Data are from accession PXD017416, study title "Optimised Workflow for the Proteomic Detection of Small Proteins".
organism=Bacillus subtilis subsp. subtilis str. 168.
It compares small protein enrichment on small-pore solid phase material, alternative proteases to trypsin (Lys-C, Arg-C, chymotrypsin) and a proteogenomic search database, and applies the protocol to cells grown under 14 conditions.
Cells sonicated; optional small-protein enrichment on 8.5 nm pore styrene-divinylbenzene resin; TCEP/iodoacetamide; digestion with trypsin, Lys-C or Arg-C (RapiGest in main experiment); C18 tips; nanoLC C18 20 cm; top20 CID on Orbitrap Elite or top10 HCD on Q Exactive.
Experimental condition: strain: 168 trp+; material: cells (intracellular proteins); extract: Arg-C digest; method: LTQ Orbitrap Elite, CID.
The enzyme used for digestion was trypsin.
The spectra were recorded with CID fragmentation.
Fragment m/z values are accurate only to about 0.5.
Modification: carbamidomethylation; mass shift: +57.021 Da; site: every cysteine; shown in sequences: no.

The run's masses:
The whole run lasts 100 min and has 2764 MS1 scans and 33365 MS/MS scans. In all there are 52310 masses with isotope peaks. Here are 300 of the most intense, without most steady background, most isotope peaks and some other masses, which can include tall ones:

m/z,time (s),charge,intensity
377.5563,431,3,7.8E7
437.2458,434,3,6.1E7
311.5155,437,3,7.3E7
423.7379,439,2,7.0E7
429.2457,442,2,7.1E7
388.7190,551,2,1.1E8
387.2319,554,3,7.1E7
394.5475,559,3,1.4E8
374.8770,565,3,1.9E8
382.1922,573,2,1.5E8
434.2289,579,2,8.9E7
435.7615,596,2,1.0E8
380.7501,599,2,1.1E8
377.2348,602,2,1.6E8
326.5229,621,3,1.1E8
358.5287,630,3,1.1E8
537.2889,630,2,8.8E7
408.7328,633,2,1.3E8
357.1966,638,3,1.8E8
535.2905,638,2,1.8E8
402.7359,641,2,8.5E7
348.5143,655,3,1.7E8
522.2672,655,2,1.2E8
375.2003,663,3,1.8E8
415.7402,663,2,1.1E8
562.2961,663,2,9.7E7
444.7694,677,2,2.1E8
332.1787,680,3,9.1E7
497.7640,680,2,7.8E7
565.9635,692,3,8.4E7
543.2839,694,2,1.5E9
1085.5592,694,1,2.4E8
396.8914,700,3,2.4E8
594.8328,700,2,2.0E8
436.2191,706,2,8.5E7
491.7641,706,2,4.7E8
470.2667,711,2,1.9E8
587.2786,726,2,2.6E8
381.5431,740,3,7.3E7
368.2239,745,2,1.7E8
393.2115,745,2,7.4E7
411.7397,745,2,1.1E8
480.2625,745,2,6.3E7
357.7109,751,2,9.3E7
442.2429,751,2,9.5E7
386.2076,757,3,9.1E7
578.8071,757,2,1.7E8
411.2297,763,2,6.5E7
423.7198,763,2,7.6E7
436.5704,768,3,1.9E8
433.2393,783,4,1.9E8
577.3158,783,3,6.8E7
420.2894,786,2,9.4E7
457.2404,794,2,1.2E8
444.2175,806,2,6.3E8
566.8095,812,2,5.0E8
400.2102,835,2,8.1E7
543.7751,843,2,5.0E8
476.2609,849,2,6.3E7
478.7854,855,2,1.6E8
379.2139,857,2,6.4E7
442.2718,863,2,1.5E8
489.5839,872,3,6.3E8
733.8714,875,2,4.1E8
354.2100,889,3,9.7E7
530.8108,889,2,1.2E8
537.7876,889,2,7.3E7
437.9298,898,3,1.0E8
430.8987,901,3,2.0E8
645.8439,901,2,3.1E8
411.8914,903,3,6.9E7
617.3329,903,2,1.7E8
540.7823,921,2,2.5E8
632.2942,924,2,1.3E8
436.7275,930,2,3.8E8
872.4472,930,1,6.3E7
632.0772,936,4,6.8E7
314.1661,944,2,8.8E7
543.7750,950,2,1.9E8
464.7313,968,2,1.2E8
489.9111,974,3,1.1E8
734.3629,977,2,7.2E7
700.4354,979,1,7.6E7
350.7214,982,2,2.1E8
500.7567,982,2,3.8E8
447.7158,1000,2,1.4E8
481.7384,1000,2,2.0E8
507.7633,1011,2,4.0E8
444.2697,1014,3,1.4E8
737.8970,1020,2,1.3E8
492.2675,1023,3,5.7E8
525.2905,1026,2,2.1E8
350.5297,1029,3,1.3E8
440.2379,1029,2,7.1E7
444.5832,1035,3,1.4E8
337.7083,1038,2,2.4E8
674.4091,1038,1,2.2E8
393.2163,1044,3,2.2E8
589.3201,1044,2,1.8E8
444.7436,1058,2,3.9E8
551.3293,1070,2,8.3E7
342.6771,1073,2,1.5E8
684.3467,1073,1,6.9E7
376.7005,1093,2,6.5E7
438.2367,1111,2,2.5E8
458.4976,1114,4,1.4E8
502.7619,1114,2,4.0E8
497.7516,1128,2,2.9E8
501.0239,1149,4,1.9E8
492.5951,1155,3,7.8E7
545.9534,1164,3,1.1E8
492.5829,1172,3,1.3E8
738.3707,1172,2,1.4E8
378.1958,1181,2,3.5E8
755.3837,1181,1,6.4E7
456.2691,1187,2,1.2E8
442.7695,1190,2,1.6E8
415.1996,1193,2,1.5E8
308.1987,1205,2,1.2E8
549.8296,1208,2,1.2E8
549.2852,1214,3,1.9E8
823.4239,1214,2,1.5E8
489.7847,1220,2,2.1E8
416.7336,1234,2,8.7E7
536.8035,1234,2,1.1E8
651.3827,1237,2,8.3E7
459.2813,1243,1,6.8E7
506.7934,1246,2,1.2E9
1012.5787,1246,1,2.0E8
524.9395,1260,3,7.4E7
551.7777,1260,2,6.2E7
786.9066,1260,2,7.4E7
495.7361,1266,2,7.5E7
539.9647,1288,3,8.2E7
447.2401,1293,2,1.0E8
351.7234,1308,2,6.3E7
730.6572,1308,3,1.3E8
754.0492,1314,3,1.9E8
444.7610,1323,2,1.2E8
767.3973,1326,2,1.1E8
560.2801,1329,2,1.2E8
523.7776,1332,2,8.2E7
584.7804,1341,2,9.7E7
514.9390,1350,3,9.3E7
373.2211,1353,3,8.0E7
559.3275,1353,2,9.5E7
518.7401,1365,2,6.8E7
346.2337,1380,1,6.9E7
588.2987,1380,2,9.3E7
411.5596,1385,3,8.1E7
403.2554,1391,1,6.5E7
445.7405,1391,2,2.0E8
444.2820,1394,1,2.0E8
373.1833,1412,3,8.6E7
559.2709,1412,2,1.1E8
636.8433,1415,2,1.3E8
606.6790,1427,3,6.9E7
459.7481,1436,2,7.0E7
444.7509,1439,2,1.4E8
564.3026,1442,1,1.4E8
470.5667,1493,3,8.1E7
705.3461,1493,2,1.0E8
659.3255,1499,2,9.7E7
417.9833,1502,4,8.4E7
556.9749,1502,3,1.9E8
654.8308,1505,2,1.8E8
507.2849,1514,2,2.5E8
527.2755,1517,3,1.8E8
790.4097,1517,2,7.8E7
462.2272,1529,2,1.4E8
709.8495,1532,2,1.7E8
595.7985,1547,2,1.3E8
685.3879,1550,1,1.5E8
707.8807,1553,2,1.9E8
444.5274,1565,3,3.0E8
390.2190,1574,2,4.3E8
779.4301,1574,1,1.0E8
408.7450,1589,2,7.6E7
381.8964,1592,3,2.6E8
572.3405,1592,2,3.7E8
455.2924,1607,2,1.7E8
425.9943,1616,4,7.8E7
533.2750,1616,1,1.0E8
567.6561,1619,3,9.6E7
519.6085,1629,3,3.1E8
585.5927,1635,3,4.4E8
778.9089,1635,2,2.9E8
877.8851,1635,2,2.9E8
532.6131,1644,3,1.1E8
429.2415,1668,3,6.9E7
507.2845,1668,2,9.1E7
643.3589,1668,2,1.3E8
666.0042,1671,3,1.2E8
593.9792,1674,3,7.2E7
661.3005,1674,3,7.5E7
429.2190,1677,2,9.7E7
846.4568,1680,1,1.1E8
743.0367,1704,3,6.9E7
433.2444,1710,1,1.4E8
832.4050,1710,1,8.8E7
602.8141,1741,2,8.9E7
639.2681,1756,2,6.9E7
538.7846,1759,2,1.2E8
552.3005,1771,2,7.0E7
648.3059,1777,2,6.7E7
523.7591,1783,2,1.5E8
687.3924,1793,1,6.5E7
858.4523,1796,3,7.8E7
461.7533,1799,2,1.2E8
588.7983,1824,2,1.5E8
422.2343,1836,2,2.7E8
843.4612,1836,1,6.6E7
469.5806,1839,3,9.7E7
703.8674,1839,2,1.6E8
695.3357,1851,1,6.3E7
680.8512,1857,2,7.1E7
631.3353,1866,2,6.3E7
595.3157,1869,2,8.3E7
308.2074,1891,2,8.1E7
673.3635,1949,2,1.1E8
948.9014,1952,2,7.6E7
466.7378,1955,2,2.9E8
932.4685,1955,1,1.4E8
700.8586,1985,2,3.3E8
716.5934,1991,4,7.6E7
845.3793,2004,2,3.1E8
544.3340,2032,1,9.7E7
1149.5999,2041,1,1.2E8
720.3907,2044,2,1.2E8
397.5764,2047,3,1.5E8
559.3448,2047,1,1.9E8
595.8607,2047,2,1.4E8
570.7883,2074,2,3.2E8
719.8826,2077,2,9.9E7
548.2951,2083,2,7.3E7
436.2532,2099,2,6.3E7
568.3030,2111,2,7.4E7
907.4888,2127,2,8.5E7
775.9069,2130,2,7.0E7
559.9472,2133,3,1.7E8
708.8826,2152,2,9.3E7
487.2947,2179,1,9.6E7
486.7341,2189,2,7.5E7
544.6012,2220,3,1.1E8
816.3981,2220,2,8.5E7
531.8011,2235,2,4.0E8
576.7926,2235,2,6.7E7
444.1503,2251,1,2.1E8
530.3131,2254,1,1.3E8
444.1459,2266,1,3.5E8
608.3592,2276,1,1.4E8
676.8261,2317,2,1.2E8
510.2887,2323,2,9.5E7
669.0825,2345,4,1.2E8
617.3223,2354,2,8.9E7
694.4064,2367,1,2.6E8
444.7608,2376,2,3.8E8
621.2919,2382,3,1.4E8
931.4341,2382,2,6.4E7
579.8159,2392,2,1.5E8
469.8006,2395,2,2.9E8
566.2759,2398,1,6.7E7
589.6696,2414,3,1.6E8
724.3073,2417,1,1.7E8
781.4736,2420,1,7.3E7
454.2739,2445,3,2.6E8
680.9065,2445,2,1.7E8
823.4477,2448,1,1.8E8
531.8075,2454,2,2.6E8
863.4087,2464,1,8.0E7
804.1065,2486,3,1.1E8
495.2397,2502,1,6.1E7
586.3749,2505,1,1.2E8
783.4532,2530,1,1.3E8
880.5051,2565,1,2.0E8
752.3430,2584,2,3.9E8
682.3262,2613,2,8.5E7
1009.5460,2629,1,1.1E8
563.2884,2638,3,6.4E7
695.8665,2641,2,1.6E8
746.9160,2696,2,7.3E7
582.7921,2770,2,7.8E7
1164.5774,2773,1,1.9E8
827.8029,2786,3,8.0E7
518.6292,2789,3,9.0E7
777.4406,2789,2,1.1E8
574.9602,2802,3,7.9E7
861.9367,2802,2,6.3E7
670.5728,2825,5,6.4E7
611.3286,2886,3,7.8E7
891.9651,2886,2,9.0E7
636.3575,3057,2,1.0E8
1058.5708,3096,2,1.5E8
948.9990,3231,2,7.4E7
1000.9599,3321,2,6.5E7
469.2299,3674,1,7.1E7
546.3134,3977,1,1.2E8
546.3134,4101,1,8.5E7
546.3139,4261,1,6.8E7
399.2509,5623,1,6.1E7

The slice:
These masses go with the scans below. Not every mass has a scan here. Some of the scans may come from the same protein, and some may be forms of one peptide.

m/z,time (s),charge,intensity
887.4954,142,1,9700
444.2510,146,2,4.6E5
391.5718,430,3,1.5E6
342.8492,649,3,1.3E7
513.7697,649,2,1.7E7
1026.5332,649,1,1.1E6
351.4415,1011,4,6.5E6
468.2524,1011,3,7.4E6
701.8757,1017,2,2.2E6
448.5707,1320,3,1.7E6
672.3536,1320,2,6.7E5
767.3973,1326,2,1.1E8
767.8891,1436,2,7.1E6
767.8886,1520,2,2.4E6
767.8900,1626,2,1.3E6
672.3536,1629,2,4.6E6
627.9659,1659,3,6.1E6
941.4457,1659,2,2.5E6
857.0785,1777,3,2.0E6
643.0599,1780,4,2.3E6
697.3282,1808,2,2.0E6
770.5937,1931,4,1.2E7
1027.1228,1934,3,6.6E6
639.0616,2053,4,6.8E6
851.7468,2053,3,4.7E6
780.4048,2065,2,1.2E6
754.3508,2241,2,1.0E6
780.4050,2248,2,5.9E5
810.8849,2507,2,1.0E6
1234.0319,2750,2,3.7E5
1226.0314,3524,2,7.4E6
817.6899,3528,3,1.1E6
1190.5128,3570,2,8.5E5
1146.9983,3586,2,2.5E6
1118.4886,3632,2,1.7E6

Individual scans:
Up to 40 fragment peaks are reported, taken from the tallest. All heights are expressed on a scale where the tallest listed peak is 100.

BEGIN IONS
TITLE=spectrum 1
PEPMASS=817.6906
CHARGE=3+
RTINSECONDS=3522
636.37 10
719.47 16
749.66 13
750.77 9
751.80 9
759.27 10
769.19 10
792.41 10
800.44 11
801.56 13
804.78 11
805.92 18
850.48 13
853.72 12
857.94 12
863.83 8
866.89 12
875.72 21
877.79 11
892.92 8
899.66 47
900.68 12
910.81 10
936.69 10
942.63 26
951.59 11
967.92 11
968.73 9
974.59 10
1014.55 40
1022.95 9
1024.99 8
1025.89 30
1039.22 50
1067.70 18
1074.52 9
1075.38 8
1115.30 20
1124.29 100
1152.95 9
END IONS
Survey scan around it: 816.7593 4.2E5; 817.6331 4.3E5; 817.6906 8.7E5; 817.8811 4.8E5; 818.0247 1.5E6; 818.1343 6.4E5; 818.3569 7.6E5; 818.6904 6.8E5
Fragment annotation:
ion	m/z
y7	719.47
y8	850.48
y9	951.59
y19^2	1025.89
b16^2	801.56
b17^2	866.89
b19^2	974.59
b20^2	1039.22
b21^2	1067.70
b22^2	1124.29
b23^2	1152.95
Leading candidate: ASGADENDALNALEETMKSEGLGE
Certainty: strong, 90%
From: Phosphocarrier protein HPr (ptsH, P08877)

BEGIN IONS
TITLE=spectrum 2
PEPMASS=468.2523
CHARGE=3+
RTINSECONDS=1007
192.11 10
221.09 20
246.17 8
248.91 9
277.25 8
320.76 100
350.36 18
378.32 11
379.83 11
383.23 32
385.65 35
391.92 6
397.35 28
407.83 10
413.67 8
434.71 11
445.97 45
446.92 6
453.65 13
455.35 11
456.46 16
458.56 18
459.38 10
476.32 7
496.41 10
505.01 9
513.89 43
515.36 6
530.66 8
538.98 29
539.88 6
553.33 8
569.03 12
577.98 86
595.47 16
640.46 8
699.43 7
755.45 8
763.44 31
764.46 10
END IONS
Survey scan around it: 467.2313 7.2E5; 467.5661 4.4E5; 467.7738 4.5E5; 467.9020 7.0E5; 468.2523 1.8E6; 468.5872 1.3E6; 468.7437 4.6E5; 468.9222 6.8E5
Fragment annotation:
ion	m/z
y2	246.17
y3	383.23
y3^2	192.11
y4	496.41
y5	553.33
y5^2	277.25
y6	640.46
y6^2	320.76
y7	755.45
y7^2	378.32
y8^2	413.67
y10^2	513.89
y11^2	577.98
y11^3	385.65
y12^3	434.71
b4	476.32
b7	763.44
y11-H2O^2	569.03
a2	221.09
y4^2 or b2	248.91
b7 M+1	764.46
Leading candidate: TFKVTADSGIHAR
Certainty: very strong, 99%
From: Phosphocarrier protein HPr (ptsH, P08877)

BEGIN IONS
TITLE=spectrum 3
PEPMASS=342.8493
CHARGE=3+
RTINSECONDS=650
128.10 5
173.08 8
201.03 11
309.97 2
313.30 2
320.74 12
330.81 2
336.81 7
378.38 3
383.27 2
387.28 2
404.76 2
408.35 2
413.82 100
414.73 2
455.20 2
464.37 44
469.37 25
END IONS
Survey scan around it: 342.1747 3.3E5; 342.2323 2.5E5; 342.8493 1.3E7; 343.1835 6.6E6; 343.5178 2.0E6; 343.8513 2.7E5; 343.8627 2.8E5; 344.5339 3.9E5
Against scan 2, the neutral mass is about 376.21 Da lighter. Recurring here: scan 2's y6^2, y7^2 and y8^2.
Fragment annotation:
ion	m/z
y6^2	320.74
y7^2	378.38
y8^2	413.82
y9^2	464.37
b2	201.03
y8-H2O^2	404.76
a2	173.08
Leading candidate: VTADSGIHAR
Certainty: very strong, 99%
From: Phosphocarrier protein HPr (ptsH, P08877)

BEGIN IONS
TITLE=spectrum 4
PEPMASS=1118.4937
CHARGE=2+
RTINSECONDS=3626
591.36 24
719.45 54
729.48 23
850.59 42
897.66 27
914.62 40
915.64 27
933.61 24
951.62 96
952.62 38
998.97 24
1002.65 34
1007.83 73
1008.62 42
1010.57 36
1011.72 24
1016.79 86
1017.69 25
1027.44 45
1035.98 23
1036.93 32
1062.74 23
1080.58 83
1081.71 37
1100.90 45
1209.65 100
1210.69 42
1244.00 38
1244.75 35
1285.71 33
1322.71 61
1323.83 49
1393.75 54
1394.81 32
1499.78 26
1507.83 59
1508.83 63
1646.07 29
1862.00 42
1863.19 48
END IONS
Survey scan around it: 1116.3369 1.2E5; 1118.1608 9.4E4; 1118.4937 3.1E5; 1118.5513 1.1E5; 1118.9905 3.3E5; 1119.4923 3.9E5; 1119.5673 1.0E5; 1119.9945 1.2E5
Relative to scan 1, this peptide measures about 215.08 Da lighter. Recurring here: scan 1's y7, y8 and y9.
Fragment annotation:
ion	m/z
y6	591.36
y7	719.45
y8	850.59
y9	951.62
y10	1080.58
y11	1209.65
y12	1322.71
y13	1393.75
y14	1507.83
b7	729.48
b9	914.62
b10	1027.44
b12	1285.71
b17	1862.00
y9-H2O	933.61
y10-H2O	1062.74
b9-NH3	897.66
b10-NH3	1010.57
b14-H2O	1499.78
b19^2 or y19-H2O^2	1016.79
b9 M+1	915.64
y9 M+1	952.62
b10-NH3 M+1	1011.72
y10 M+1	1081.71
y11 M+1	1210.69
y12 M+1	1323.83
y13 M+1	1394.81
y14 M+1	1508.83
b17 M+1	1863.19
Leading candidate: ADENDALNALEETMKSEGLGE
Certainty: very strong, 99%
From: Phosphocarrier protein HPr (ptsH, P08877)

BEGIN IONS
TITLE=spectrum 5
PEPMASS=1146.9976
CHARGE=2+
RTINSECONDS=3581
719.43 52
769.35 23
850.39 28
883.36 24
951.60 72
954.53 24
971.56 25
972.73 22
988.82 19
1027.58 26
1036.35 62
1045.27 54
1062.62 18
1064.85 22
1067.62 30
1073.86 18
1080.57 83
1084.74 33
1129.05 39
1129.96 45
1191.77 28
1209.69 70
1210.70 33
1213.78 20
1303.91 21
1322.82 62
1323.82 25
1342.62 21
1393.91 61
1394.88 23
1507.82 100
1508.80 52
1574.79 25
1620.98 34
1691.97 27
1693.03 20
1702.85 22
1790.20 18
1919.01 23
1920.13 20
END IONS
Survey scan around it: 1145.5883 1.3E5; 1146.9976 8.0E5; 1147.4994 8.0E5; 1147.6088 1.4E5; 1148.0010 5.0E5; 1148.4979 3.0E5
Relative to scan 4, the neutral mass is about 57.01 Da heavier. The peaks in common include scan 4's y7, y8, y9, y10, y11, y12, y13 and y14. Moved by the same mass: scan 4's b9 to 971.56 (b10 here), b10 to 1084.74 (b11 here), b12 to 1342.62 (b13 here), b17 to 1919.01 (b18 here).
Fragment annotation:
ion	m/z
y7	719.43
y8	850.39
y9	951.60
y10	1080.57
y11	1209.69
y12	1322.82
y13	1393.91
y14	1507.82
y15	1620.98
y16	1691.97
b10	971.56
b11	1084.74
b12	1213.78
b13	1342.62
b15	1574.79
b16	1702.85
b18	1919.01
b19^2	988.82
b20^2	1045.27
b21^2	1073.86
y10-H2O	1062.62
y11-H2O	1191.77
b8-NH3	769.35
b9-NH3	883.36
b10-NH3	954.53
b11-NH3	1067.62
y11 M+1	1210.70
y12 M+1	1323.82
y13 M+1	1394.88
y14 M+1	1508.80
y16 M+1	1693.03
b18 M+1	1920.13
Leading candidate: GADENDALNALEETMKSEGLGE
Certainty: very strong, 99%
From: Phosphocarrier protein HPr (ptsH, P08877)

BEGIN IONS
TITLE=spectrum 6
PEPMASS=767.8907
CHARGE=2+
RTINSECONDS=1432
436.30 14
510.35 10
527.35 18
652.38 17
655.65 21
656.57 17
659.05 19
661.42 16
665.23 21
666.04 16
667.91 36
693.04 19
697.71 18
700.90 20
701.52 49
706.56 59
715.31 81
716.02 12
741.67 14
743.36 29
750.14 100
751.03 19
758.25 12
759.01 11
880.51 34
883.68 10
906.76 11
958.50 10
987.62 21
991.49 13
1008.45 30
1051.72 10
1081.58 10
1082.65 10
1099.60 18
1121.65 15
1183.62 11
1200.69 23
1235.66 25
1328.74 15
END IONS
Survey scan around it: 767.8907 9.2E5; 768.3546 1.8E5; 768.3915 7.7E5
Fragment annotation:
ion	m/z
y4	436.30
y6	652.38
y8	880.51
y9	1008.45
y10	1121.65
y11	1235.66
y12^2	667.91
b5	527.35
b10	1099.60
b11	1200.69
b12	1328.74
y9-NH3	991.49
y12-H2O^2	659.05
b5-NH3	510.35
b10-H2O	1081.58
b11-NH3	1183.62
b13-H2O^2	706.56
b13^2 or y13-H2O^2	715.31
Leading candidate: SLVNLQNNSQ[+0.9840]TKTS
Certainty: strong, 95%
From: Uncharacterized protein YdjO (ydjO, O34759)

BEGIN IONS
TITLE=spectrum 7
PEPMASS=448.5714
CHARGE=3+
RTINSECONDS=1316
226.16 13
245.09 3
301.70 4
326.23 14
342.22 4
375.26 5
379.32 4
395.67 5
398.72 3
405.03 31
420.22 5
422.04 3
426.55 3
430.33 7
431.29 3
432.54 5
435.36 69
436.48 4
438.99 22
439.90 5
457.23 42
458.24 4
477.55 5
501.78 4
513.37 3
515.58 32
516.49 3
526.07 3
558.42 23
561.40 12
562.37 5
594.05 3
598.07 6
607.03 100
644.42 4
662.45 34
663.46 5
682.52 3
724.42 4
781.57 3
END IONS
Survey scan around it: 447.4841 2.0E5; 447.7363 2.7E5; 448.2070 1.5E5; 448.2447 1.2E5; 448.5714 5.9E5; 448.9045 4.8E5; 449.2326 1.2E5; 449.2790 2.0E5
Fragment annotation:
ion	m/z
y3	375.26
y5	561.40
y6	662.45
y9^2	501.78
y10^2	558.42
y11^2	607.03
y11^3	405.03
b3	342.22
b4	457.23
b6	682.52
y8-H2O^2	435.36
b4 M+1	458.24
y5 M+1	562.37
y6 M+1	663.46
Leading candidate: MPLDPKTGEVTR
Certainty: very strong, 99%
From: Large ribosomal subunit protein uL24 (rplX, P0CI78)

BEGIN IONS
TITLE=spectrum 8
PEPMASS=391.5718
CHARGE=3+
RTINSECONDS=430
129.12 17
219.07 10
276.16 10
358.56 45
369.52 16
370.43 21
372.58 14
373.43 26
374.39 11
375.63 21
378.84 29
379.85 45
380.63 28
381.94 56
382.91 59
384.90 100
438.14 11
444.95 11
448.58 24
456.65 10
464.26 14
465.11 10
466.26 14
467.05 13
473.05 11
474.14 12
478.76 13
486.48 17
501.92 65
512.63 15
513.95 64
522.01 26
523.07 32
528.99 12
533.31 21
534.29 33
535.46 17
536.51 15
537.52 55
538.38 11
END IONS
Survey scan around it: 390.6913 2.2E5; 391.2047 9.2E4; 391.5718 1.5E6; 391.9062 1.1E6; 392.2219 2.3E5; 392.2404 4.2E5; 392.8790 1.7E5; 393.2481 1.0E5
Fragment annotation:
ion	m/z
y4	474.14
y9^2	501.92
y10^2	537.52
y10^3	358.56
b10^2	513.95
y1-H2O	129.12
Leading candidate: VAKKSGQVLDK
Certainty: very strong, 99%
From: Large ribosomal subunit protein uL24 (rplX, P0CI78)

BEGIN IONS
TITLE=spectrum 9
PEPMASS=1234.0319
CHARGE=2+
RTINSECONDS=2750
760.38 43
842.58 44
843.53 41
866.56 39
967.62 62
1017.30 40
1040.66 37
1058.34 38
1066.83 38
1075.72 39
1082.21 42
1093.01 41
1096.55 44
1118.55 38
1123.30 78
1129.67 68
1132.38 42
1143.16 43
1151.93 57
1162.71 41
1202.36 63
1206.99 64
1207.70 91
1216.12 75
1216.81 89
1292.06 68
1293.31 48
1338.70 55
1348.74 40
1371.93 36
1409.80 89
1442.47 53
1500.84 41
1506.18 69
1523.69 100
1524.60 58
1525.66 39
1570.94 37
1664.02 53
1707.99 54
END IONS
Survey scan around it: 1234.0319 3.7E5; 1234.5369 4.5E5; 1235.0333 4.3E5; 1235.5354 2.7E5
Fragment annotation:
ion	m/z
y8	866.56
y9	967.62
y10	1096.55
y12	1338.70
y13	1409.80
y14	1523.69
y16	1707.99
b8	760.38
b12	1129.67
b15	1500.84
y14 M+1	1524.60
Leading candidate: ASGADENDALNALEETM[+15.9949]KSEGLGE
Certainty: strong, 90%
From: Phosphocarrier protein HPr (ptsH, P08877)

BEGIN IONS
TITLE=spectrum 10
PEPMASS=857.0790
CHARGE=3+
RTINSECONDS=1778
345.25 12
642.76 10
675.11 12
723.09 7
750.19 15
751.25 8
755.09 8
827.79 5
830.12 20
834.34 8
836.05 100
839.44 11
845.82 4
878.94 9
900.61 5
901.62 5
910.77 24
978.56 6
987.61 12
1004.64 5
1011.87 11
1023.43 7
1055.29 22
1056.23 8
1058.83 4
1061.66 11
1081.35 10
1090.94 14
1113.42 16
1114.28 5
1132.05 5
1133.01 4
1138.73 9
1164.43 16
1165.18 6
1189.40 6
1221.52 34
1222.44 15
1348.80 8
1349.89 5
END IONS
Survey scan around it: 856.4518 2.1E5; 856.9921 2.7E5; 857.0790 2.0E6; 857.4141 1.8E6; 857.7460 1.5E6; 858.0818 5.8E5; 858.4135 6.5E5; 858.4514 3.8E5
Fragment annotation:
ion	m/z
y3	345.25
y9	978.56
y10	1138.73
y12	1348.80
y12^2	675.11
y13^2	755.09
y16^2	910.77
y18^2	1011.87
y19^2	1055.29
y20^2	1090.94
y21^2	1164.43
b7	750.19
b10	1061.66
b20^2	1113.42
y7 or b8-NH3	834.34
b11 or y22^2	1221.52
b7 M+1	751.25
y12 M+1	1349.89
Leading candidate: KNFASSDTPLCPLCGSKM[+15.9949]VDGIR
Certainty: very strong, 99%
From: Uncharacterized protein YdjO (ydjO, O34759)

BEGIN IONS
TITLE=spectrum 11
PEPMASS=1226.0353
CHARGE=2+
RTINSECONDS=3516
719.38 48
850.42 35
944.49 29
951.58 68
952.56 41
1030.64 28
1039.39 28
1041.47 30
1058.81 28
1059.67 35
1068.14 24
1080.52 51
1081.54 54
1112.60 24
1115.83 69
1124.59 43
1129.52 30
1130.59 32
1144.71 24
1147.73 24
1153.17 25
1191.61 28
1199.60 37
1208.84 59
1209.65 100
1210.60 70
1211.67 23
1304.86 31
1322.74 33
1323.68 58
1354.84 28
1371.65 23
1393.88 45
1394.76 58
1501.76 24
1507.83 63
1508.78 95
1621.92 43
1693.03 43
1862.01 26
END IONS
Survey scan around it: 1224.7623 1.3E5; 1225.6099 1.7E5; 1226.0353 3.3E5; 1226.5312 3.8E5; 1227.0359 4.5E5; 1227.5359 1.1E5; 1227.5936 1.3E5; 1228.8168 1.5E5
The same neutral mass as scan 1, in a different charge state and at about the same time. Shared peaks include scan 1's b20^2, y7, y8 and y9.
Fragment annotation:
ion	m/z
y7	719.38
y8	850.42
y9	951.58
y10	1080.52
y11	1209.65
y12	1322.74
y13	1393.88
y14	1507.83
b10	944.49
b12	1129.52
b14	1371.65
b20^2	1039.39
y11-H2O	1191.61
b11-NH3	1041.47
b12-NH3	1112.60
b14-NH3	1354.84
a11	1030.64
b11 or b21-H2O^2	1058.81
y9 M+1	952.56
y11 M+1	1210.60
Leading candidate: ASGADENDALNALEETMKSEGLGE
Certainty: strong, 90%
From: Phosphocarrier protein HPr (ptsH, P08877)

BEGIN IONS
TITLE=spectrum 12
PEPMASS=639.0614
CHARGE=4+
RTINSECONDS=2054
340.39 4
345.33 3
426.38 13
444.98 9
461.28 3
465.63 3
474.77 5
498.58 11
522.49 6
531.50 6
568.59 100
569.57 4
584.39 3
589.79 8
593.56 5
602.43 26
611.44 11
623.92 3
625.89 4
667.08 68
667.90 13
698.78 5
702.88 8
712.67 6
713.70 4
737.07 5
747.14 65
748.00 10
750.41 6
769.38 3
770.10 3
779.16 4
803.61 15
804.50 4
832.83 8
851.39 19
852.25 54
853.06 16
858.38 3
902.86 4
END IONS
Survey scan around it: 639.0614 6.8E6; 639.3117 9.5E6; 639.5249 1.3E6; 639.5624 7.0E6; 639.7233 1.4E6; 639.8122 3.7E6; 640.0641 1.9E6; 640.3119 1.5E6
Compared with scan 10, this peptide measures about 16.00 Da lighter. Recurring here: that scan's b7 and y3. Shifted by that mass, divided by the ion's charge: that scan's y12^2 to 667.08, y13^2 to 747.14.
Fragment annotation:
ion	m/z
y3	345.33
y12^2	667.08
y12^3	444.98
y13^2	747.14
y13^3	498.58
y14^2	803.61
y15^2	852.25
y15^3	568.59
b4	461.28
b7	750.41
b8	851.39
b8^2	426.38
b9^2	474.77
b11^2	611.44
b11-H2O^2 or y16^3	602.43
Leading candidate: KNFASSDTPLCPLCGSKMVDGIR
Certainty: strong, 90%
From: Uncharacterized protein YdjO (ydjO, O34759)

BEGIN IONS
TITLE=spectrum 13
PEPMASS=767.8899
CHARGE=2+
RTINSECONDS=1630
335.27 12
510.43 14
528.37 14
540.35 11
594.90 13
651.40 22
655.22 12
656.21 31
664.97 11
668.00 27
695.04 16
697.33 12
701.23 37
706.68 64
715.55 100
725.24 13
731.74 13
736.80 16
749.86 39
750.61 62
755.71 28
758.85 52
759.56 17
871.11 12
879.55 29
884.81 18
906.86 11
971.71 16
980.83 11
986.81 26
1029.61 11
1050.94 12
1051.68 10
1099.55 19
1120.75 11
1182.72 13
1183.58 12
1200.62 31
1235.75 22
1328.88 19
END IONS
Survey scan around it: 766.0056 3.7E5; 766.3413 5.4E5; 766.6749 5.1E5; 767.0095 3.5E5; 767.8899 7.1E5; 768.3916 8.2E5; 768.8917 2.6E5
The same precursor as scan 6, but 3 min later. A modification may sit on another residue here, which would move the fragments between the two sites. Recurring here: that scan's b10, b11, b12, y11 and y12^2.
Fragment annotation:
ion	m/z
y3	335.27
y6	651.40
y8	879.55
y10	1120.75
y11	1235.75
y12^2	668.00
b5	528.37
b6	656.21
b9	971.71
b10	1099.55
b11	1200.62
b12	1328.88
b12^2	664.97
b5-H2O	510.43
b11-H2O	1182.72
b13^2 or y13-H2O^2	715.55
parent-H2O^2	758.85
b11-H2O M+1	1183.58
Leading candidate: SLVN[+0.9840]LQNNSQTKTS
Certainty: strong, 95%
From: Uncharacterized protein YdjO (ydjO, O34759)

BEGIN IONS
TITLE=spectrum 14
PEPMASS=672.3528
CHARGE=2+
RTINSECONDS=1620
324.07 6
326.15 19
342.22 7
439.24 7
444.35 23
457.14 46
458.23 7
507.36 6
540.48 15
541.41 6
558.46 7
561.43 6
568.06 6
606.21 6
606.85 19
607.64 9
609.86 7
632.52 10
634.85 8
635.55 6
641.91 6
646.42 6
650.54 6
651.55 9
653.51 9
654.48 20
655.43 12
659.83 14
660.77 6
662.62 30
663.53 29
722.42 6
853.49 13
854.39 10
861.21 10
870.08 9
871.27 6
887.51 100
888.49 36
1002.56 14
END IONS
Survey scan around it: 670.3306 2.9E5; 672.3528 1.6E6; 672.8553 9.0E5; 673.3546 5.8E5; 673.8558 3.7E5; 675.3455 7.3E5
The same neutral mass as scan 7, in a different charge state, but 5 min later. The peaks in common include that scan's b3, b4, y5, y10^2 and y11^2.
Fragment annotation:
ion	m/z
y5	561.43
y8	887.51
y8^2	444.35
y9	1002.56
y10^2	558.46
y11^2	606.85
b3	342.22
b4	457.14
b3-H2O	324.07
b4-H2O	439.24
b4 M+1	458.23
y8 M+1	888.49
Leading candidate: MPLDPKTGEVTR
Certainty: very strong, 99%
From: Large ribosomal subunit protein uL24 (rplX, P0CI78)

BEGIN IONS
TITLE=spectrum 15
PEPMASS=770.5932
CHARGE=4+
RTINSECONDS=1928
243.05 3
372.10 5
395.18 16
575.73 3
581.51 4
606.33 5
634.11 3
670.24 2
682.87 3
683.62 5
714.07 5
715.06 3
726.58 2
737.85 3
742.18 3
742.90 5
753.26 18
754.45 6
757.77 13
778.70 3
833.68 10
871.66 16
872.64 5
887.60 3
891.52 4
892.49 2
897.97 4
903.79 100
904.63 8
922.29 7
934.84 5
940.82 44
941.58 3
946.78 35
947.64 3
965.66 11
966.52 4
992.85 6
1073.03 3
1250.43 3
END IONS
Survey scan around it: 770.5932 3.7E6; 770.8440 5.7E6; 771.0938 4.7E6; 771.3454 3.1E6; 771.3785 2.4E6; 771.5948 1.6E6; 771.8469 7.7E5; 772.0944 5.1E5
Fragment annotation:
ion	m/z
y13^2	871.66
y15^2	965.66
y20^3	833.68
y22^3	903.79
y23^3	946.78
b2	243.05
b3	372.10
b7-H2O^2	395.18
y23-H2O^3 or y23-NH3^3	940.82
Leading candidate: NQEPLPKEDVSTWECTKEDCNGWTR
Certainty: strong, 90%
From: Uncharacterized protein YdjO (ydjO, O34759)

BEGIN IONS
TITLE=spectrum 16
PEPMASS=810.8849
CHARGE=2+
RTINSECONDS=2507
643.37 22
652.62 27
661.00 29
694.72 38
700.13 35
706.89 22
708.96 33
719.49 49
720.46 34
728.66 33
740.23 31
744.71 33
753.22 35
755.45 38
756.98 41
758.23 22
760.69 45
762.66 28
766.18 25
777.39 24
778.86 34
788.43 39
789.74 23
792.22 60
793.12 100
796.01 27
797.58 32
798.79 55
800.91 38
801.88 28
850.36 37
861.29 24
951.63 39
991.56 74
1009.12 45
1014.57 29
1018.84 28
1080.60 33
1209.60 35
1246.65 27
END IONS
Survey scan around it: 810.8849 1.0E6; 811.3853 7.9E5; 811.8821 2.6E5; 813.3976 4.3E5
Relative to scan 4, the neutral mass is about 615.22 Da lighter. Shared peaks include scan 4's y7, y8, y9, y10 and y11. Shifted by that mass: scan 4's b17 to 1246.65 (b11 here).
Fragment annotation:
ion	m/z
y7	719.49
y8	850.36
y9	951.63
y10	1080.60
y11	1209.60
b11	1246.65
Leading candidate: LNALEETMKSEGLGE
Certainty: very strong, 99%
From: Phosphocarrier protein HPr (ptsH, P08877)

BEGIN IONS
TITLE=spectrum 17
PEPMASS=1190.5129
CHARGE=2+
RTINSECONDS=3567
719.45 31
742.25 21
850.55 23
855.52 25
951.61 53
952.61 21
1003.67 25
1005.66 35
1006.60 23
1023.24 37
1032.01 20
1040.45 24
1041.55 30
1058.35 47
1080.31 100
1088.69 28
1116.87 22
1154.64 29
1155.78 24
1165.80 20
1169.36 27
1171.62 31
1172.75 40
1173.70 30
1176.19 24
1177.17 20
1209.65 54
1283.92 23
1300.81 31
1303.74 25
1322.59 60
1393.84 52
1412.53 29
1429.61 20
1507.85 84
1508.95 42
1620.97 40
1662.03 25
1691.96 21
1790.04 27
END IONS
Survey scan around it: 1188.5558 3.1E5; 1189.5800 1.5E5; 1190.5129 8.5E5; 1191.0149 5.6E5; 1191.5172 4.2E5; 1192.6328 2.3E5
Relative to scan 1, this peptide measures about 71.04 Da lighter. The peaks in common include that scan's y7, y8 and y9. Moved by the same mass, divided by the ion's charge: scan 1's b20^2 to 1003.67 (b19^2 here), b21^2 to 1032.01 (b20^2 here), b22^2 to 1088.69 (b21^2 here).
Fragment annotation:
ion	m/z
y7	719.45
y8	850.55
y9	951.61
y11	1209.65
y12	1322.59
y13	1393.84
y14	1507.85
y15	1620.97
y16	1691.96
b11	1058.35
b12	1171.62
b13	1300.81
b14	1429.61
b16	1662.03
b19^2	1003.67
b20^2	1032.01
b21^2	1088.69
b8-H2O	742.25
b9-H2O	855.52
b11-H2O	1040.45
b11-NH3	1041.55
b12-NH3	1154.64
b17 or y17-NH3	1790.04
y9 M+1	952.61
b12-NH3 M+1	1155.78
y14 M+1	1508.95
Leading candidate: SGADENDALNALEETMKSEGLGE
Certainty: very strong, 99%
From: Phosphocarrier protein HPr (ptsH, P08877)

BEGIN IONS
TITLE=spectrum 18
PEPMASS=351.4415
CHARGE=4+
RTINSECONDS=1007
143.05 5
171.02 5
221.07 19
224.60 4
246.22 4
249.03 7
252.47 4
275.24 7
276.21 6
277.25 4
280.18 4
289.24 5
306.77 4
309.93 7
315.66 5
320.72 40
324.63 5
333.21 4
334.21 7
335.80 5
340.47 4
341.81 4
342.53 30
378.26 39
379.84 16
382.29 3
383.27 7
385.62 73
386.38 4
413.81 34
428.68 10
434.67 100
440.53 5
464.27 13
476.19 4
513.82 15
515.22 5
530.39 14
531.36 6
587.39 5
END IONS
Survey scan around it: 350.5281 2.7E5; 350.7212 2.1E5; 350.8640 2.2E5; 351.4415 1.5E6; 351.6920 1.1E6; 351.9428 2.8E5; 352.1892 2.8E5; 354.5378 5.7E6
Same neutral mass as scan 2, at another charge and at about the same time. Shared peaks include scan 2's y2, y3, y6^2, y7^2, y8^2, y10^2, y11^3 and y12^3.
Fragment annotation:
ion	m/z
y2	246.22
y3	383.27
y6^2	320.72
y7^2	378.26
y8^2	413.81
y9^2	464.27
y10^2	513.82
y11^3	385.62
y12^3	434.67
b2	249.03
b4	476.19
b7^2	382.29
y12-H2O^3	428.68
a2	221.07
Leading candidate: TFKVTADSGIHAR
Certainty: very strong, 99%
From: Phosphocarrier protein HPr (ptsH, P08877)

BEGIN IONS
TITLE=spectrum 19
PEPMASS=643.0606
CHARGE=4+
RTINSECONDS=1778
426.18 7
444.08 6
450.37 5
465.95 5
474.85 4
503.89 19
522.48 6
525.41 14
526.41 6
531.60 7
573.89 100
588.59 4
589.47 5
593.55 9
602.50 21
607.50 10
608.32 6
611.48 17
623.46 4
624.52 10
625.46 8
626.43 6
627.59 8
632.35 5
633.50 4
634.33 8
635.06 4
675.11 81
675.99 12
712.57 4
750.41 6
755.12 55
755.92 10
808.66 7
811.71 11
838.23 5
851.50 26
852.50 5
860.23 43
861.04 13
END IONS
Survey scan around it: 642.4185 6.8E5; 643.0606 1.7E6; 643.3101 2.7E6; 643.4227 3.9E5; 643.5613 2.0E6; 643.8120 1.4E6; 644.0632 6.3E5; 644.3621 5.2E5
The same neutral mass as scan 10, at another charge and at about the same time. The peaks in common include scan 10's b7, y12^2 and y13^2.
Fragment annotation:
ion	m/z
y12^2	675.11
y13^2	755.12
y13^3	503.89
y14^2	811.71
y15^2	860.23
y15^3	573.89
b7	750.41
b11^2	611.48
b11-H2O^2	602.50
Leading candidate: KNFASSDTPLCPLCGSKM[+15.9949]VDGIR
Certainty: strong, 90%
From: Uncharacterized protein YdjO (ydjO, O34759)

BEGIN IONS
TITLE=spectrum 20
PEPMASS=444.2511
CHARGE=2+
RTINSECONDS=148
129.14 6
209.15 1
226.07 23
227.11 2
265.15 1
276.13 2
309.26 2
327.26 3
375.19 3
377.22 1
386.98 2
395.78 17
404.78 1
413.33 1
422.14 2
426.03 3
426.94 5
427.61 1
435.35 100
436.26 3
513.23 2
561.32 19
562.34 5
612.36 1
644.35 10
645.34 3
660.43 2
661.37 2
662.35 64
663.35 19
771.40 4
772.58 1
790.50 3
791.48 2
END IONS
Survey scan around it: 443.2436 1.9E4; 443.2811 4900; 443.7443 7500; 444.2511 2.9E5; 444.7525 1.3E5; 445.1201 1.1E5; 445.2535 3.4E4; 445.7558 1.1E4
Against scan 7, the neutral mass is about 456.20 Da lighter. Recurring here: that scan's y3, y5 and y6. Shifted by that mass: scan 7's b6 to 226.07 (b2 here).
Fragment annotation:
ion	m/z
y2	276.13
y3	375.19
y5	561.32
y6	662.35
y7	790.50
y7^2	395.78
b2	226.07
b3	327.26
b5	513.23
b6	612.36
y6-H2O	644.35
b2-NH3	209.15
b3-H2O	309.26
parent-H2O^2	435.35
y5 M+1	562.34
y6 M+1	663.35
y7 M+1	791.48
Leading candidate: PKTGEVTR
Certainty: very strong, 99%
From: Large ribosomal subunit protein uL24 (rplX, P0CI78)

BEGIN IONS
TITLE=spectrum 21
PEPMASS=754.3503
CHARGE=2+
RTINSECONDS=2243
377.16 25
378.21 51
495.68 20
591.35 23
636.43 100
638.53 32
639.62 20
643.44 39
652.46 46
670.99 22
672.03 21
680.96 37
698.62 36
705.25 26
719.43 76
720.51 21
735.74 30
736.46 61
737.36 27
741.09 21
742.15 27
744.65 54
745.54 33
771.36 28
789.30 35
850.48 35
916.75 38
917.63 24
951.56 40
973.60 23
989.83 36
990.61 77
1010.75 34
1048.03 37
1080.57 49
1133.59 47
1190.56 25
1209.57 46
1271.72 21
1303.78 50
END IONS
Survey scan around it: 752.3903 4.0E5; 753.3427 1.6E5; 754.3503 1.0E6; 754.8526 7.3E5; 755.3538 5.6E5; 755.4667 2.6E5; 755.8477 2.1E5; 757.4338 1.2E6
Relative to scan 16, the neutral mass is about 113.07 Da lighter. The peaks in common include that scan's y7, y8, y9, y10 and y11. Moved by the same mass: that scan's b11 to 1133.59 (b10 here).
Fragment annotation:
ion	m/z
y6	591.35
y7	719.43
y8	850.48
y9	951.56
y10	1080.57
y11	1209.57
b7	789.30
b10	1133.59
b11	1190.56
b12	1303.78
b12^2	652.46
b13^2	680.96
b7-H2O	771.36
y7 M+1	720.51
Leading candidate: NALEETMKSEGLGE
Certainty: very strong, 99%
From: Phosphocarrier protein HPr (ptsH, P08877)

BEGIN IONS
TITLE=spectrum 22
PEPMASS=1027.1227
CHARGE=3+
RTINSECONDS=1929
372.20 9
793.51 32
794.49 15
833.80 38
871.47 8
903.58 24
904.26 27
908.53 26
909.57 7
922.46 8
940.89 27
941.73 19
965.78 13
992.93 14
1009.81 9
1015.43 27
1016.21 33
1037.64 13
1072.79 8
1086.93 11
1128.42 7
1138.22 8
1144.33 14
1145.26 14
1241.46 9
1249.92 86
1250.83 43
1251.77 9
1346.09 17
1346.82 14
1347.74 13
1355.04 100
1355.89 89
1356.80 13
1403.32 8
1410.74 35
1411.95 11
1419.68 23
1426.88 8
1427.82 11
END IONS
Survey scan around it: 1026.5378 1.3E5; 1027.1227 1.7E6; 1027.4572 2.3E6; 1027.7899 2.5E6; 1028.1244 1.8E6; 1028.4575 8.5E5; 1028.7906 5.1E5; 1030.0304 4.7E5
The same neutral mass as scan 15, in a different charge state and at about the same time. The peaks in common include scan 15's b3, y15^2, y20^3 and y22^3.
Fragment annotation:
ion	m/z
y6	793.51
y7	908.53
y8	1037.64
y11	1426.88
y15^2	965.78
y17^2	1072.79
y20^2	1249.92
y20^3	833.80
y22^2	1355.04
y22^3	903.58
b3	372.20
b18^2	1086.93
b19^2	1144.33
y6 M+1	794.49
y7 M+1	909.57
Leading candidate: NQEPLPKEDVSTWECTKEDCNGWTR
Certainty: strong, 90%
From: Uncharacterized protein YdjO (ydjO, O34759)

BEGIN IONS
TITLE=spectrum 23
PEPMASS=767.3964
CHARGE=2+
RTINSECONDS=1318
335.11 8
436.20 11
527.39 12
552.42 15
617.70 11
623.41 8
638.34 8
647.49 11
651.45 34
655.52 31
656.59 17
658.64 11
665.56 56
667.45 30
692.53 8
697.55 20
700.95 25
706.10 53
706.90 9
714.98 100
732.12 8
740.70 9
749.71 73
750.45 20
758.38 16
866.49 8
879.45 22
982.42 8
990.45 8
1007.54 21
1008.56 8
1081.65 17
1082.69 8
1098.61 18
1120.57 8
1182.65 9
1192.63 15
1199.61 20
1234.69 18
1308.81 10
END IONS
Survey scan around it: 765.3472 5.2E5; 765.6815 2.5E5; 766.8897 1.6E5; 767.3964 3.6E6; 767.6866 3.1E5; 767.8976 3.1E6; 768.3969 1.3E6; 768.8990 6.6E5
Against scan 13, this peptide measures about 0.99 Da lighter. Recurring here: scan 13's y3, y6, y8 and y10.
Fragment annotation:
ion	m/z
y3	335.11
y4	436.20
y6	651.45
y8	879.45
y9	1007.54
y10	1120.57
y11	1234.69
y12^2	667.45
b5	527.39
b6	655.52
b10	1098.61
b11	1199.61
y9-NH3	990.45
y12-H2O^2	658.64
b6-NH3	638.34
b8-NH3	866.49
b10-NH3	1081.65
b11-NH3	1182.65
b13-H2O^2	706.10
b13^2 or y13-H2O^2	714.98
parent-H2O^2	758.38
b6 M+1	656.59
y9 M+1	1008.56
b10-NH3 M+1	1082.69
Leading candidate: SLVNLQNNSQTKTS
Certainty: very strong, 99%
From: Uncharacterized protein YdjO (ydjO, O34759)

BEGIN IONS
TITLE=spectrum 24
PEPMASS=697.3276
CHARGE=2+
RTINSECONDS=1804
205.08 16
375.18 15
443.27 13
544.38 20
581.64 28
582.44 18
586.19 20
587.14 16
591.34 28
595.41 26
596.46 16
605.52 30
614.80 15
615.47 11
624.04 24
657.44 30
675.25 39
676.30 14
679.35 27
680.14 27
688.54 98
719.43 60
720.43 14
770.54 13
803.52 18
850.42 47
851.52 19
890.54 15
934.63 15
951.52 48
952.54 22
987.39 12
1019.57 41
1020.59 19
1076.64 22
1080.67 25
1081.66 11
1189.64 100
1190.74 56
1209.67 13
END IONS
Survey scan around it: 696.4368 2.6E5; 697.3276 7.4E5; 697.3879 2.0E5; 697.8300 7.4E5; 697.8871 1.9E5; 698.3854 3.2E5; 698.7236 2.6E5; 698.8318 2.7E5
Compared with scan 21, the neutral mass is about 114.05 Da lighter. The peaks in common include scan 21's y6, y7, y8, y9, y10 and y11. Moved by the same mass, divided by the ion's charge: that scan's b7 to 675.25 (b6 here), b10 to 1019.57 (b9 here), b11 to 1076.64 (b10 here), b12 to 1189.64 (b11 here), b12^2 to 595.41 (b11^2 here).
Fragment annotation:
ion	m/z
y2	205.08
y4	375.18
y6	591.34
y7	719.43
y8	850.42
y9	951.52
y10	1080.67
y11	1209.67
y11^2	605.52
b4	443.27
b5	544.38
b6	675.25
b7	803.52
b8	890.54
b9	1019.57
b10	1076.64
b11	1189.64
b11^2	595.41
b12^2	624.04
b6-H2O	657.44
parent-H2O^2	688.54
b6 M+1	676.30
y7 M+1	720.43
y8 M+1	851.52
y9 M+1	952.54
b9 M+1	1020.59
y10 M+1	1081.66
b11 M+1	1190.74
Leading candidate: ALEETMKSEGLGE
Certainty: very strong, 99%
From: Phosphocarrier protein HPr (ptsH, P08877)

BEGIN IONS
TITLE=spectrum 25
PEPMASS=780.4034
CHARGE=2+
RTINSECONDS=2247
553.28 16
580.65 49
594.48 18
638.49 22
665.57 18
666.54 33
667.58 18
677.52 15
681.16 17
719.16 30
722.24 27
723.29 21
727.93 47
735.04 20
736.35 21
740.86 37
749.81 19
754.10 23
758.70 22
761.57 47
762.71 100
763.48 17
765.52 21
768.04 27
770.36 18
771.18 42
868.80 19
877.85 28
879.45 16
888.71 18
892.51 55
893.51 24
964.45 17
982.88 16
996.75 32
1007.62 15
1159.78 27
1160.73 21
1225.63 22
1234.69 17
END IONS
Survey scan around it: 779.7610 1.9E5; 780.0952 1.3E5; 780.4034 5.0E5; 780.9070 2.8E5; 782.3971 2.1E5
Against scan 23, this peptide measures about 26.01 Da heavier. Recurring here: scan 23's y8, y9 and y11. Shifted by that mass: that scan's b5 to 553.28, b11 to 1225.63.
Fragment annotation:
ion	m/z
y7	765.52
y8	879.45
y9	1007.62
y11	1234.69
b5	553.28
b9	996.75
b11	1225.63
b13^2	727.93
b8-NH3	892.51
parent-H2O^2	771.18
b8-NH3 M+1	893.51
Leading candidate: [+26.0157]-SLVNLQNNSQTKTS
Certainty: moderate, 80%
From: Uncharacterized protein YdjO (ydjO, O34759), if the peptide is right

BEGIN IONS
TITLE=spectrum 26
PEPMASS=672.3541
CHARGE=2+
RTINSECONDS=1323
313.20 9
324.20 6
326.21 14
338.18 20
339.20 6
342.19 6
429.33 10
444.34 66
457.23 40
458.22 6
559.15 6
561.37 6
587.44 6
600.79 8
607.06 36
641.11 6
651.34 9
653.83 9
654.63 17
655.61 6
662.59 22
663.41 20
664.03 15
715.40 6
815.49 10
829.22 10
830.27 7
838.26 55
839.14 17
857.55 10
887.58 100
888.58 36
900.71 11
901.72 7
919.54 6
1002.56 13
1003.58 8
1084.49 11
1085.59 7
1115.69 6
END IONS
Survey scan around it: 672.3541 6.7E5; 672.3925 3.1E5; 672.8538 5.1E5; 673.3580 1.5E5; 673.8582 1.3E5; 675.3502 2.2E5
The same neutral mass as scan 7, in a different charge state and at about the same time. Shared peaks include that scan's b3, b4, y5, y6 and y11^2.
Fragment annotation:
ion	m/z
y5	561.37
y6	662.59
y8	887.58
y8^2	444.34
y9	1002.56
y10	1115.69
y11^2	607.06
b3	342.19
b4	457.23
b3-H2O	324.20
a4	429.33
b4 M+1	458.22
y8 M+1	888.58
y9 M+1	1003.58
Leading candidate: MPLDPKTGEVTR
Certainty: very strong, 99%
From: Large ribosomal subunit protein uL24 (rplX, P0CI78)

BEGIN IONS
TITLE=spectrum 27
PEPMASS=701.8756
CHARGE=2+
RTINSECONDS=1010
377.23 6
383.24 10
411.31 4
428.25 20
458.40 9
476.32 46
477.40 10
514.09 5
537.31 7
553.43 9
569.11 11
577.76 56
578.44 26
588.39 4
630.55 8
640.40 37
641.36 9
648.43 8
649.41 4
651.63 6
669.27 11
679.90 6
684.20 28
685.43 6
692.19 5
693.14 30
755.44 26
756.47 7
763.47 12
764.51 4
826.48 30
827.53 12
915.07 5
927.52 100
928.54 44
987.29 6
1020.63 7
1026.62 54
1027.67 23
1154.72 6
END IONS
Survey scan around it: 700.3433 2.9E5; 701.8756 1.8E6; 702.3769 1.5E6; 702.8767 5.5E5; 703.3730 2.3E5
The same neutral mass as scan 18, in a different charge state and at about the same time. The peaks in common include that scan's b4, y3 and y10^2.
Fragment annotation:
ion	m/z
y3	383.24
y5	553.43
y6	640.40
y7	755.44
y8	826.48
y9	927.52
y10	1026.62
y10^2	514.09
y11	1154.72
y11^2	577.76
y12^2	651.63
b3	377.23
b4	476.32
b6	648.43
b7	763.47
b10	1020.63
y11-H2O^2	569.11
b4-H2O	458.40
b6-H2O	630.55
parent-H2O^2	693.14
b4 M+1	477.40
y6 M+1	641.36
b6 M+1	649.41
y7 M+1	756.47
b7 M+1	764.51
y8 M+1	827.53
y9 M+1	928.54
y10 M+1	1027.67
Leading candidate: TFKVTADSGIHAR
Certainty: very strong, 99%
From: Phosphocarrier protein HPr (ptsH, P08877)

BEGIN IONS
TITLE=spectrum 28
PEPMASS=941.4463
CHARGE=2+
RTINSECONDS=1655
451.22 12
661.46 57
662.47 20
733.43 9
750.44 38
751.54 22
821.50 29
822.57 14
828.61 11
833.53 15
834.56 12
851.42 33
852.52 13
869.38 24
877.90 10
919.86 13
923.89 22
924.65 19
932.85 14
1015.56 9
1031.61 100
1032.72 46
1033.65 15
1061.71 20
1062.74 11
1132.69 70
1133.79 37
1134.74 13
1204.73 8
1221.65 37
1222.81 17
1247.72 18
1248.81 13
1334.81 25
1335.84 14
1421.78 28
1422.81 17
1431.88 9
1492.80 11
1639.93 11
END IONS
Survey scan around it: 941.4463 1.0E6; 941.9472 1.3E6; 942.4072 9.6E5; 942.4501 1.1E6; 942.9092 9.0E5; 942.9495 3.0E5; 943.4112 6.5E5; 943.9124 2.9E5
Against scan 10, this peptide measures about 687.34 Da lighter. Recurring here: scan 10's b7 and b10. Moved by the same mass: that scan's y10 to 451.22 (y4 here), y12 to 661.46 (y6 here).
Fragment annotation:
ion	m/z
y4	451.22
y6	661.46
y7	821.50
y9	1031.61
y10	1132.69
y11	1247.72
y12	1334.81
y13	1421.78
y14	1492.80
y15	1639.93
b7	750.44
b8	851.42
b10	1061.71
b11	1221.65
b13	1431.88
b7-NH3	733.43
b8-H2O	833.53
b11-NH3	1204.73
parent-H2O^2	932.85
y6 M+1	662.47
b7 M+1	751.54
y7 M+1	822.57
b8 M+1	852.52
y9 M+1	1032.72
b10 M+1	1062.74
y10 M+1	1133.79
b11 M+1	1222.81
y11 M+1	1248.81
y12 M+1	1335.84
y13 M+1	1422.81
Leading candidate: KNFASSDTPLCPLCGSK
Certainty: very strong, 99%
From: Uncharacterized protein YdjO (ydjO, O34759)

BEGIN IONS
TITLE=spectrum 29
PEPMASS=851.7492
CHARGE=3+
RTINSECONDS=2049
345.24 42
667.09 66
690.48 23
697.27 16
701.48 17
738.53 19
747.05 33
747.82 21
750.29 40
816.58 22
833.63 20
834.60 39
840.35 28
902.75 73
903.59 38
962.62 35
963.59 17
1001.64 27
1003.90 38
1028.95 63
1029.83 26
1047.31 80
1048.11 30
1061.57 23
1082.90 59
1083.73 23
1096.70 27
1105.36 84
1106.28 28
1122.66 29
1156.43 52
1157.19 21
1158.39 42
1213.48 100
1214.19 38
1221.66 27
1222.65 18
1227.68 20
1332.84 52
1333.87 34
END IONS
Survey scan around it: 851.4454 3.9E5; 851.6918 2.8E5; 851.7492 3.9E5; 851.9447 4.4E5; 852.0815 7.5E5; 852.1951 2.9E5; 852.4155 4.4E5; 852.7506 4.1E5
The same neutral mass as scan 12, in a different charge state and at about the same time. Recurring here: that scan's b7, y3, y12^2 and y13^2.
Fragment annotation:
ion	m/z
y3	345.24
y6	690.48
y9	962.62
y10	1122.66
y12	1332.84
y12^2	667.09
y13^2	747.05
y16^2	902.75
y18^2	1003.90
y19^2	1047.31
y20^2	1082.90
y21^2	1156.43
y22^2	1213.48
b7	750.29
b10	1061.57
b11	1221.66
b20^2	1105.36
y9 M+1	963.59
b11 M+1	1222.65
y12 M+1	1333.87
Leading candidate: KNFASSDTPLCPLCGSKMVDGIR
Certainty: very strong, 99%
From: Uncharacterized protein YdjO (ydjO, O34759)

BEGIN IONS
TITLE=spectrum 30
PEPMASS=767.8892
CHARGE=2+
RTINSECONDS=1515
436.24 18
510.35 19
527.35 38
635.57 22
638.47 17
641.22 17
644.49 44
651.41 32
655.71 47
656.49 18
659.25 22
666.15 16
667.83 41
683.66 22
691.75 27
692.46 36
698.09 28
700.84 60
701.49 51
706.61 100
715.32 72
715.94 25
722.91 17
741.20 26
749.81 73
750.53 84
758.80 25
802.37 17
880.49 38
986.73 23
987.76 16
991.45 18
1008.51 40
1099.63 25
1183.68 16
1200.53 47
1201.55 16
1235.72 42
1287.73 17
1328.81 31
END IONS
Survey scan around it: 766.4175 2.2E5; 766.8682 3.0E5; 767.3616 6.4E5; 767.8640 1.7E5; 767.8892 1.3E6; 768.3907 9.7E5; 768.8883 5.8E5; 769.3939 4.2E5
Same precursor as scan 13, but 2 min earlier. A modification may sit on another residue here, which would move the fragments between the two sites. Recurring here: that scan's b10, b11, b12, y6, y11 and y12^2.
Fragment annotation:
ion	m/z
y4	436.24
y6	651.41
y8	880.49
y9	1008.51
y11	1235.72
y12^2	667.83
b5	527.35
b10	1099.63
b11	1200.53
b12	1328.81
y9-NH3	991.45
b5-NH3	510.35
b6-NH3	638.47
b11-NH3	1183.68
parent-H2O^2	758.80
b11 M+1	1201.55
Leading candidate: SLVNLQNN[+0.9840]SQTKTS
Certainty: weak, 55%
Could also be: SLVNLQN[+0.9840]NSQTKTS (very weak, 35%); SLVNLQNNSQ[+0.9840]TKTS (very weak, 5%)
The site of the modification is ambiguous.
From: Uncharacterized protein YdjO (ydjO, O34759)

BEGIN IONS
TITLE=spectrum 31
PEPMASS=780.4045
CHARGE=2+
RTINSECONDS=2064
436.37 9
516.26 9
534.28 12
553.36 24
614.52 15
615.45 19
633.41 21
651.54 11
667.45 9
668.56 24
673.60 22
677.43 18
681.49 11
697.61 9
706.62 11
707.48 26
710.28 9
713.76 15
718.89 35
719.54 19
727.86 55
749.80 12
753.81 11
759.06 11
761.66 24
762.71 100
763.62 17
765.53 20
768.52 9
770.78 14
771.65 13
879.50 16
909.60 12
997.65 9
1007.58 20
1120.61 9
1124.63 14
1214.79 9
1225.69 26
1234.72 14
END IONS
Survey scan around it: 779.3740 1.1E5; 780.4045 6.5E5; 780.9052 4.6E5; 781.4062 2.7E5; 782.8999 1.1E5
Against scan 23, the neutral mass is about 26.02 Da heavier. Recurring here: that scan's y4, y6, y8, y9, y10, y11 and y12^2. Shifted by that mass: scan 23's b5 to 553.36, b6 to 681.49, b10 to 1124.63, b11 to 1225.69.
Fragment annotation:
ion	m/z
y4	436.37
y6	651.54
y7	765.53
y8	879.50
y9	1007.58
y10	1120.61
y11	1234.72
y12^2	667.45
b5	553.36
b6	681.49
b8	909.60
b10	1124.63
b11	1225.69
b13^2	727.86
y6-H2O	633.41
Leading candidate: [+26.0157]-SLVNLQNNSQTKTS
Certainty: strong, 85%
From: Uncharacterized protein YdjO (ydjO, O34759)

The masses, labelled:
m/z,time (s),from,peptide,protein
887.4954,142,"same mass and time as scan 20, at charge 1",PKTGEVTR,rplX
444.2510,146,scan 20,PKTGEVTR,rplX
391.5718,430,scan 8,VAKKSGQVLDK,rplX
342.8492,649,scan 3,VTADSGIHAR,ptsH
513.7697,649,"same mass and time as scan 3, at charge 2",VTADSGIHAR,ptsH
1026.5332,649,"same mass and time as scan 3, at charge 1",VTADSGIHAR,ptsH
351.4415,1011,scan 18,TFKVTADSGIHAR,ptsH
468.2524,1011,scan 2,TFKVTADSGIHAR,ptsH
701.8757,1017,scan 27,TFKVTADSGIHAR,ptsH
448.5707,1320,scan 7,MPLDPKTGEVTR,rplX
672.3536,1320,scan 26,MPLDPKTGEVTR,rplX
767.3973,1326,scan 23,SLVNLQNNSQTKTS,ydjO
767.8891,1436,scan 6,SLVNLQNNSQ[+0.9840]TKTS,ydjO
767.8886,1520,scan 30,SLVNLQNN[+0.9840]SQTKTS (site uncertain),ydjO
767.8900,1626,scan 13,SLVN[+0.9840]LQNNSQTKTS,ydjO
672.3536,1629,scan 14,MPLDPKTGEVTR,rplX
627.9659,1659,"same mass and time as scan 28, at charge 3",KNFASSDTPLCPLCGSK,ydjO
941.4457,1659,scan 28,KNFASSDTPLCPLCGSK,ydjO
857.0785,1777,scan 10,KNFASSDTPLCPLCGSKM[+15.9949]VDGIR,ydjO
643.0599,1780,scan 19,KNFASSDTPLCPLCGSKM[+15.9949]VDGIR,ydjO
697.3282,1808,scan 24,ALEETMKSEGLGE,ptsH
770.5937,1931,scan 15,NQEPLPKEDVSTWECTKEDCNGWTR,ydjO
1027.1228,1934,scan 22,NQEPLPKEDVSTWECTKEDCNGWTR,ydjO
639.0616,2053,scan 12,KNFASSDTPLCPLCGSKMVDGIR,ydjO
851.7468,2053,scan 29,KNFASSDTPLCPLCGSKMVDGIR,ydjO
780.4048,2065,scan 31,[+26.0157]-SLVNLQNNSQTKTS,ydjO
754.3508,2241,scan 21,NALEETMKSEGLGE,ptsH
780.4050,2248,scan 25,[+26.0157]-SLVNLQNNSQTKTS (uncertain),"ydjO, if the peptide is right"
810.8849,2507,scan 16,LNALEETMKSEGLGE,ptsH
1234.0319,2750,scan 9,ASGADENDALNALEETM[+15.9949]KSEGLGE,ptsH
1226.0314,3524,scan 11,ASGADENDALNALEETMKSEGLGE,ptsH
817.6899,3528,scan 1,ASGADENDALNALEETMKSEGLGE,ptsH
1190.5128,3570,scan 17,SGADENDALNALEETMKSEGLGE,ptsH
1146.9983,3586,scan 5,GADENDALNALEETMKSEGLGE,ptsH
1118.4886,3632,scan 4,ADENDALNALEETMKSEGLGE,ptsH

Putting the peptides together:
- Scans 1, 2, 3, 4, 5, 9, 11, 16, 17, 18, 21, 24 and 27: 9 peptides of Phosphocarrier protein HPr (ptsH, P08877). These scans cover residues 5-17 and 65-88 of its 88 residues.
- Scans 6, 10, 12, 13, 15, 19, 22, 23, 28, 29, 30 and 31: 4 peptides of Uncharacterized protein YdjO (ydjO, O34759). These scans cover residues 8-69 of its 69 residues. Scan 25 may belong here too.
- Scans 7, 8, 14, 20 and 26: 3 peptides of Large ribosomal subunit protein uL24 (rplX, P0CI78). These scans cover residues 69-80 and 93-103 of its 103 residues.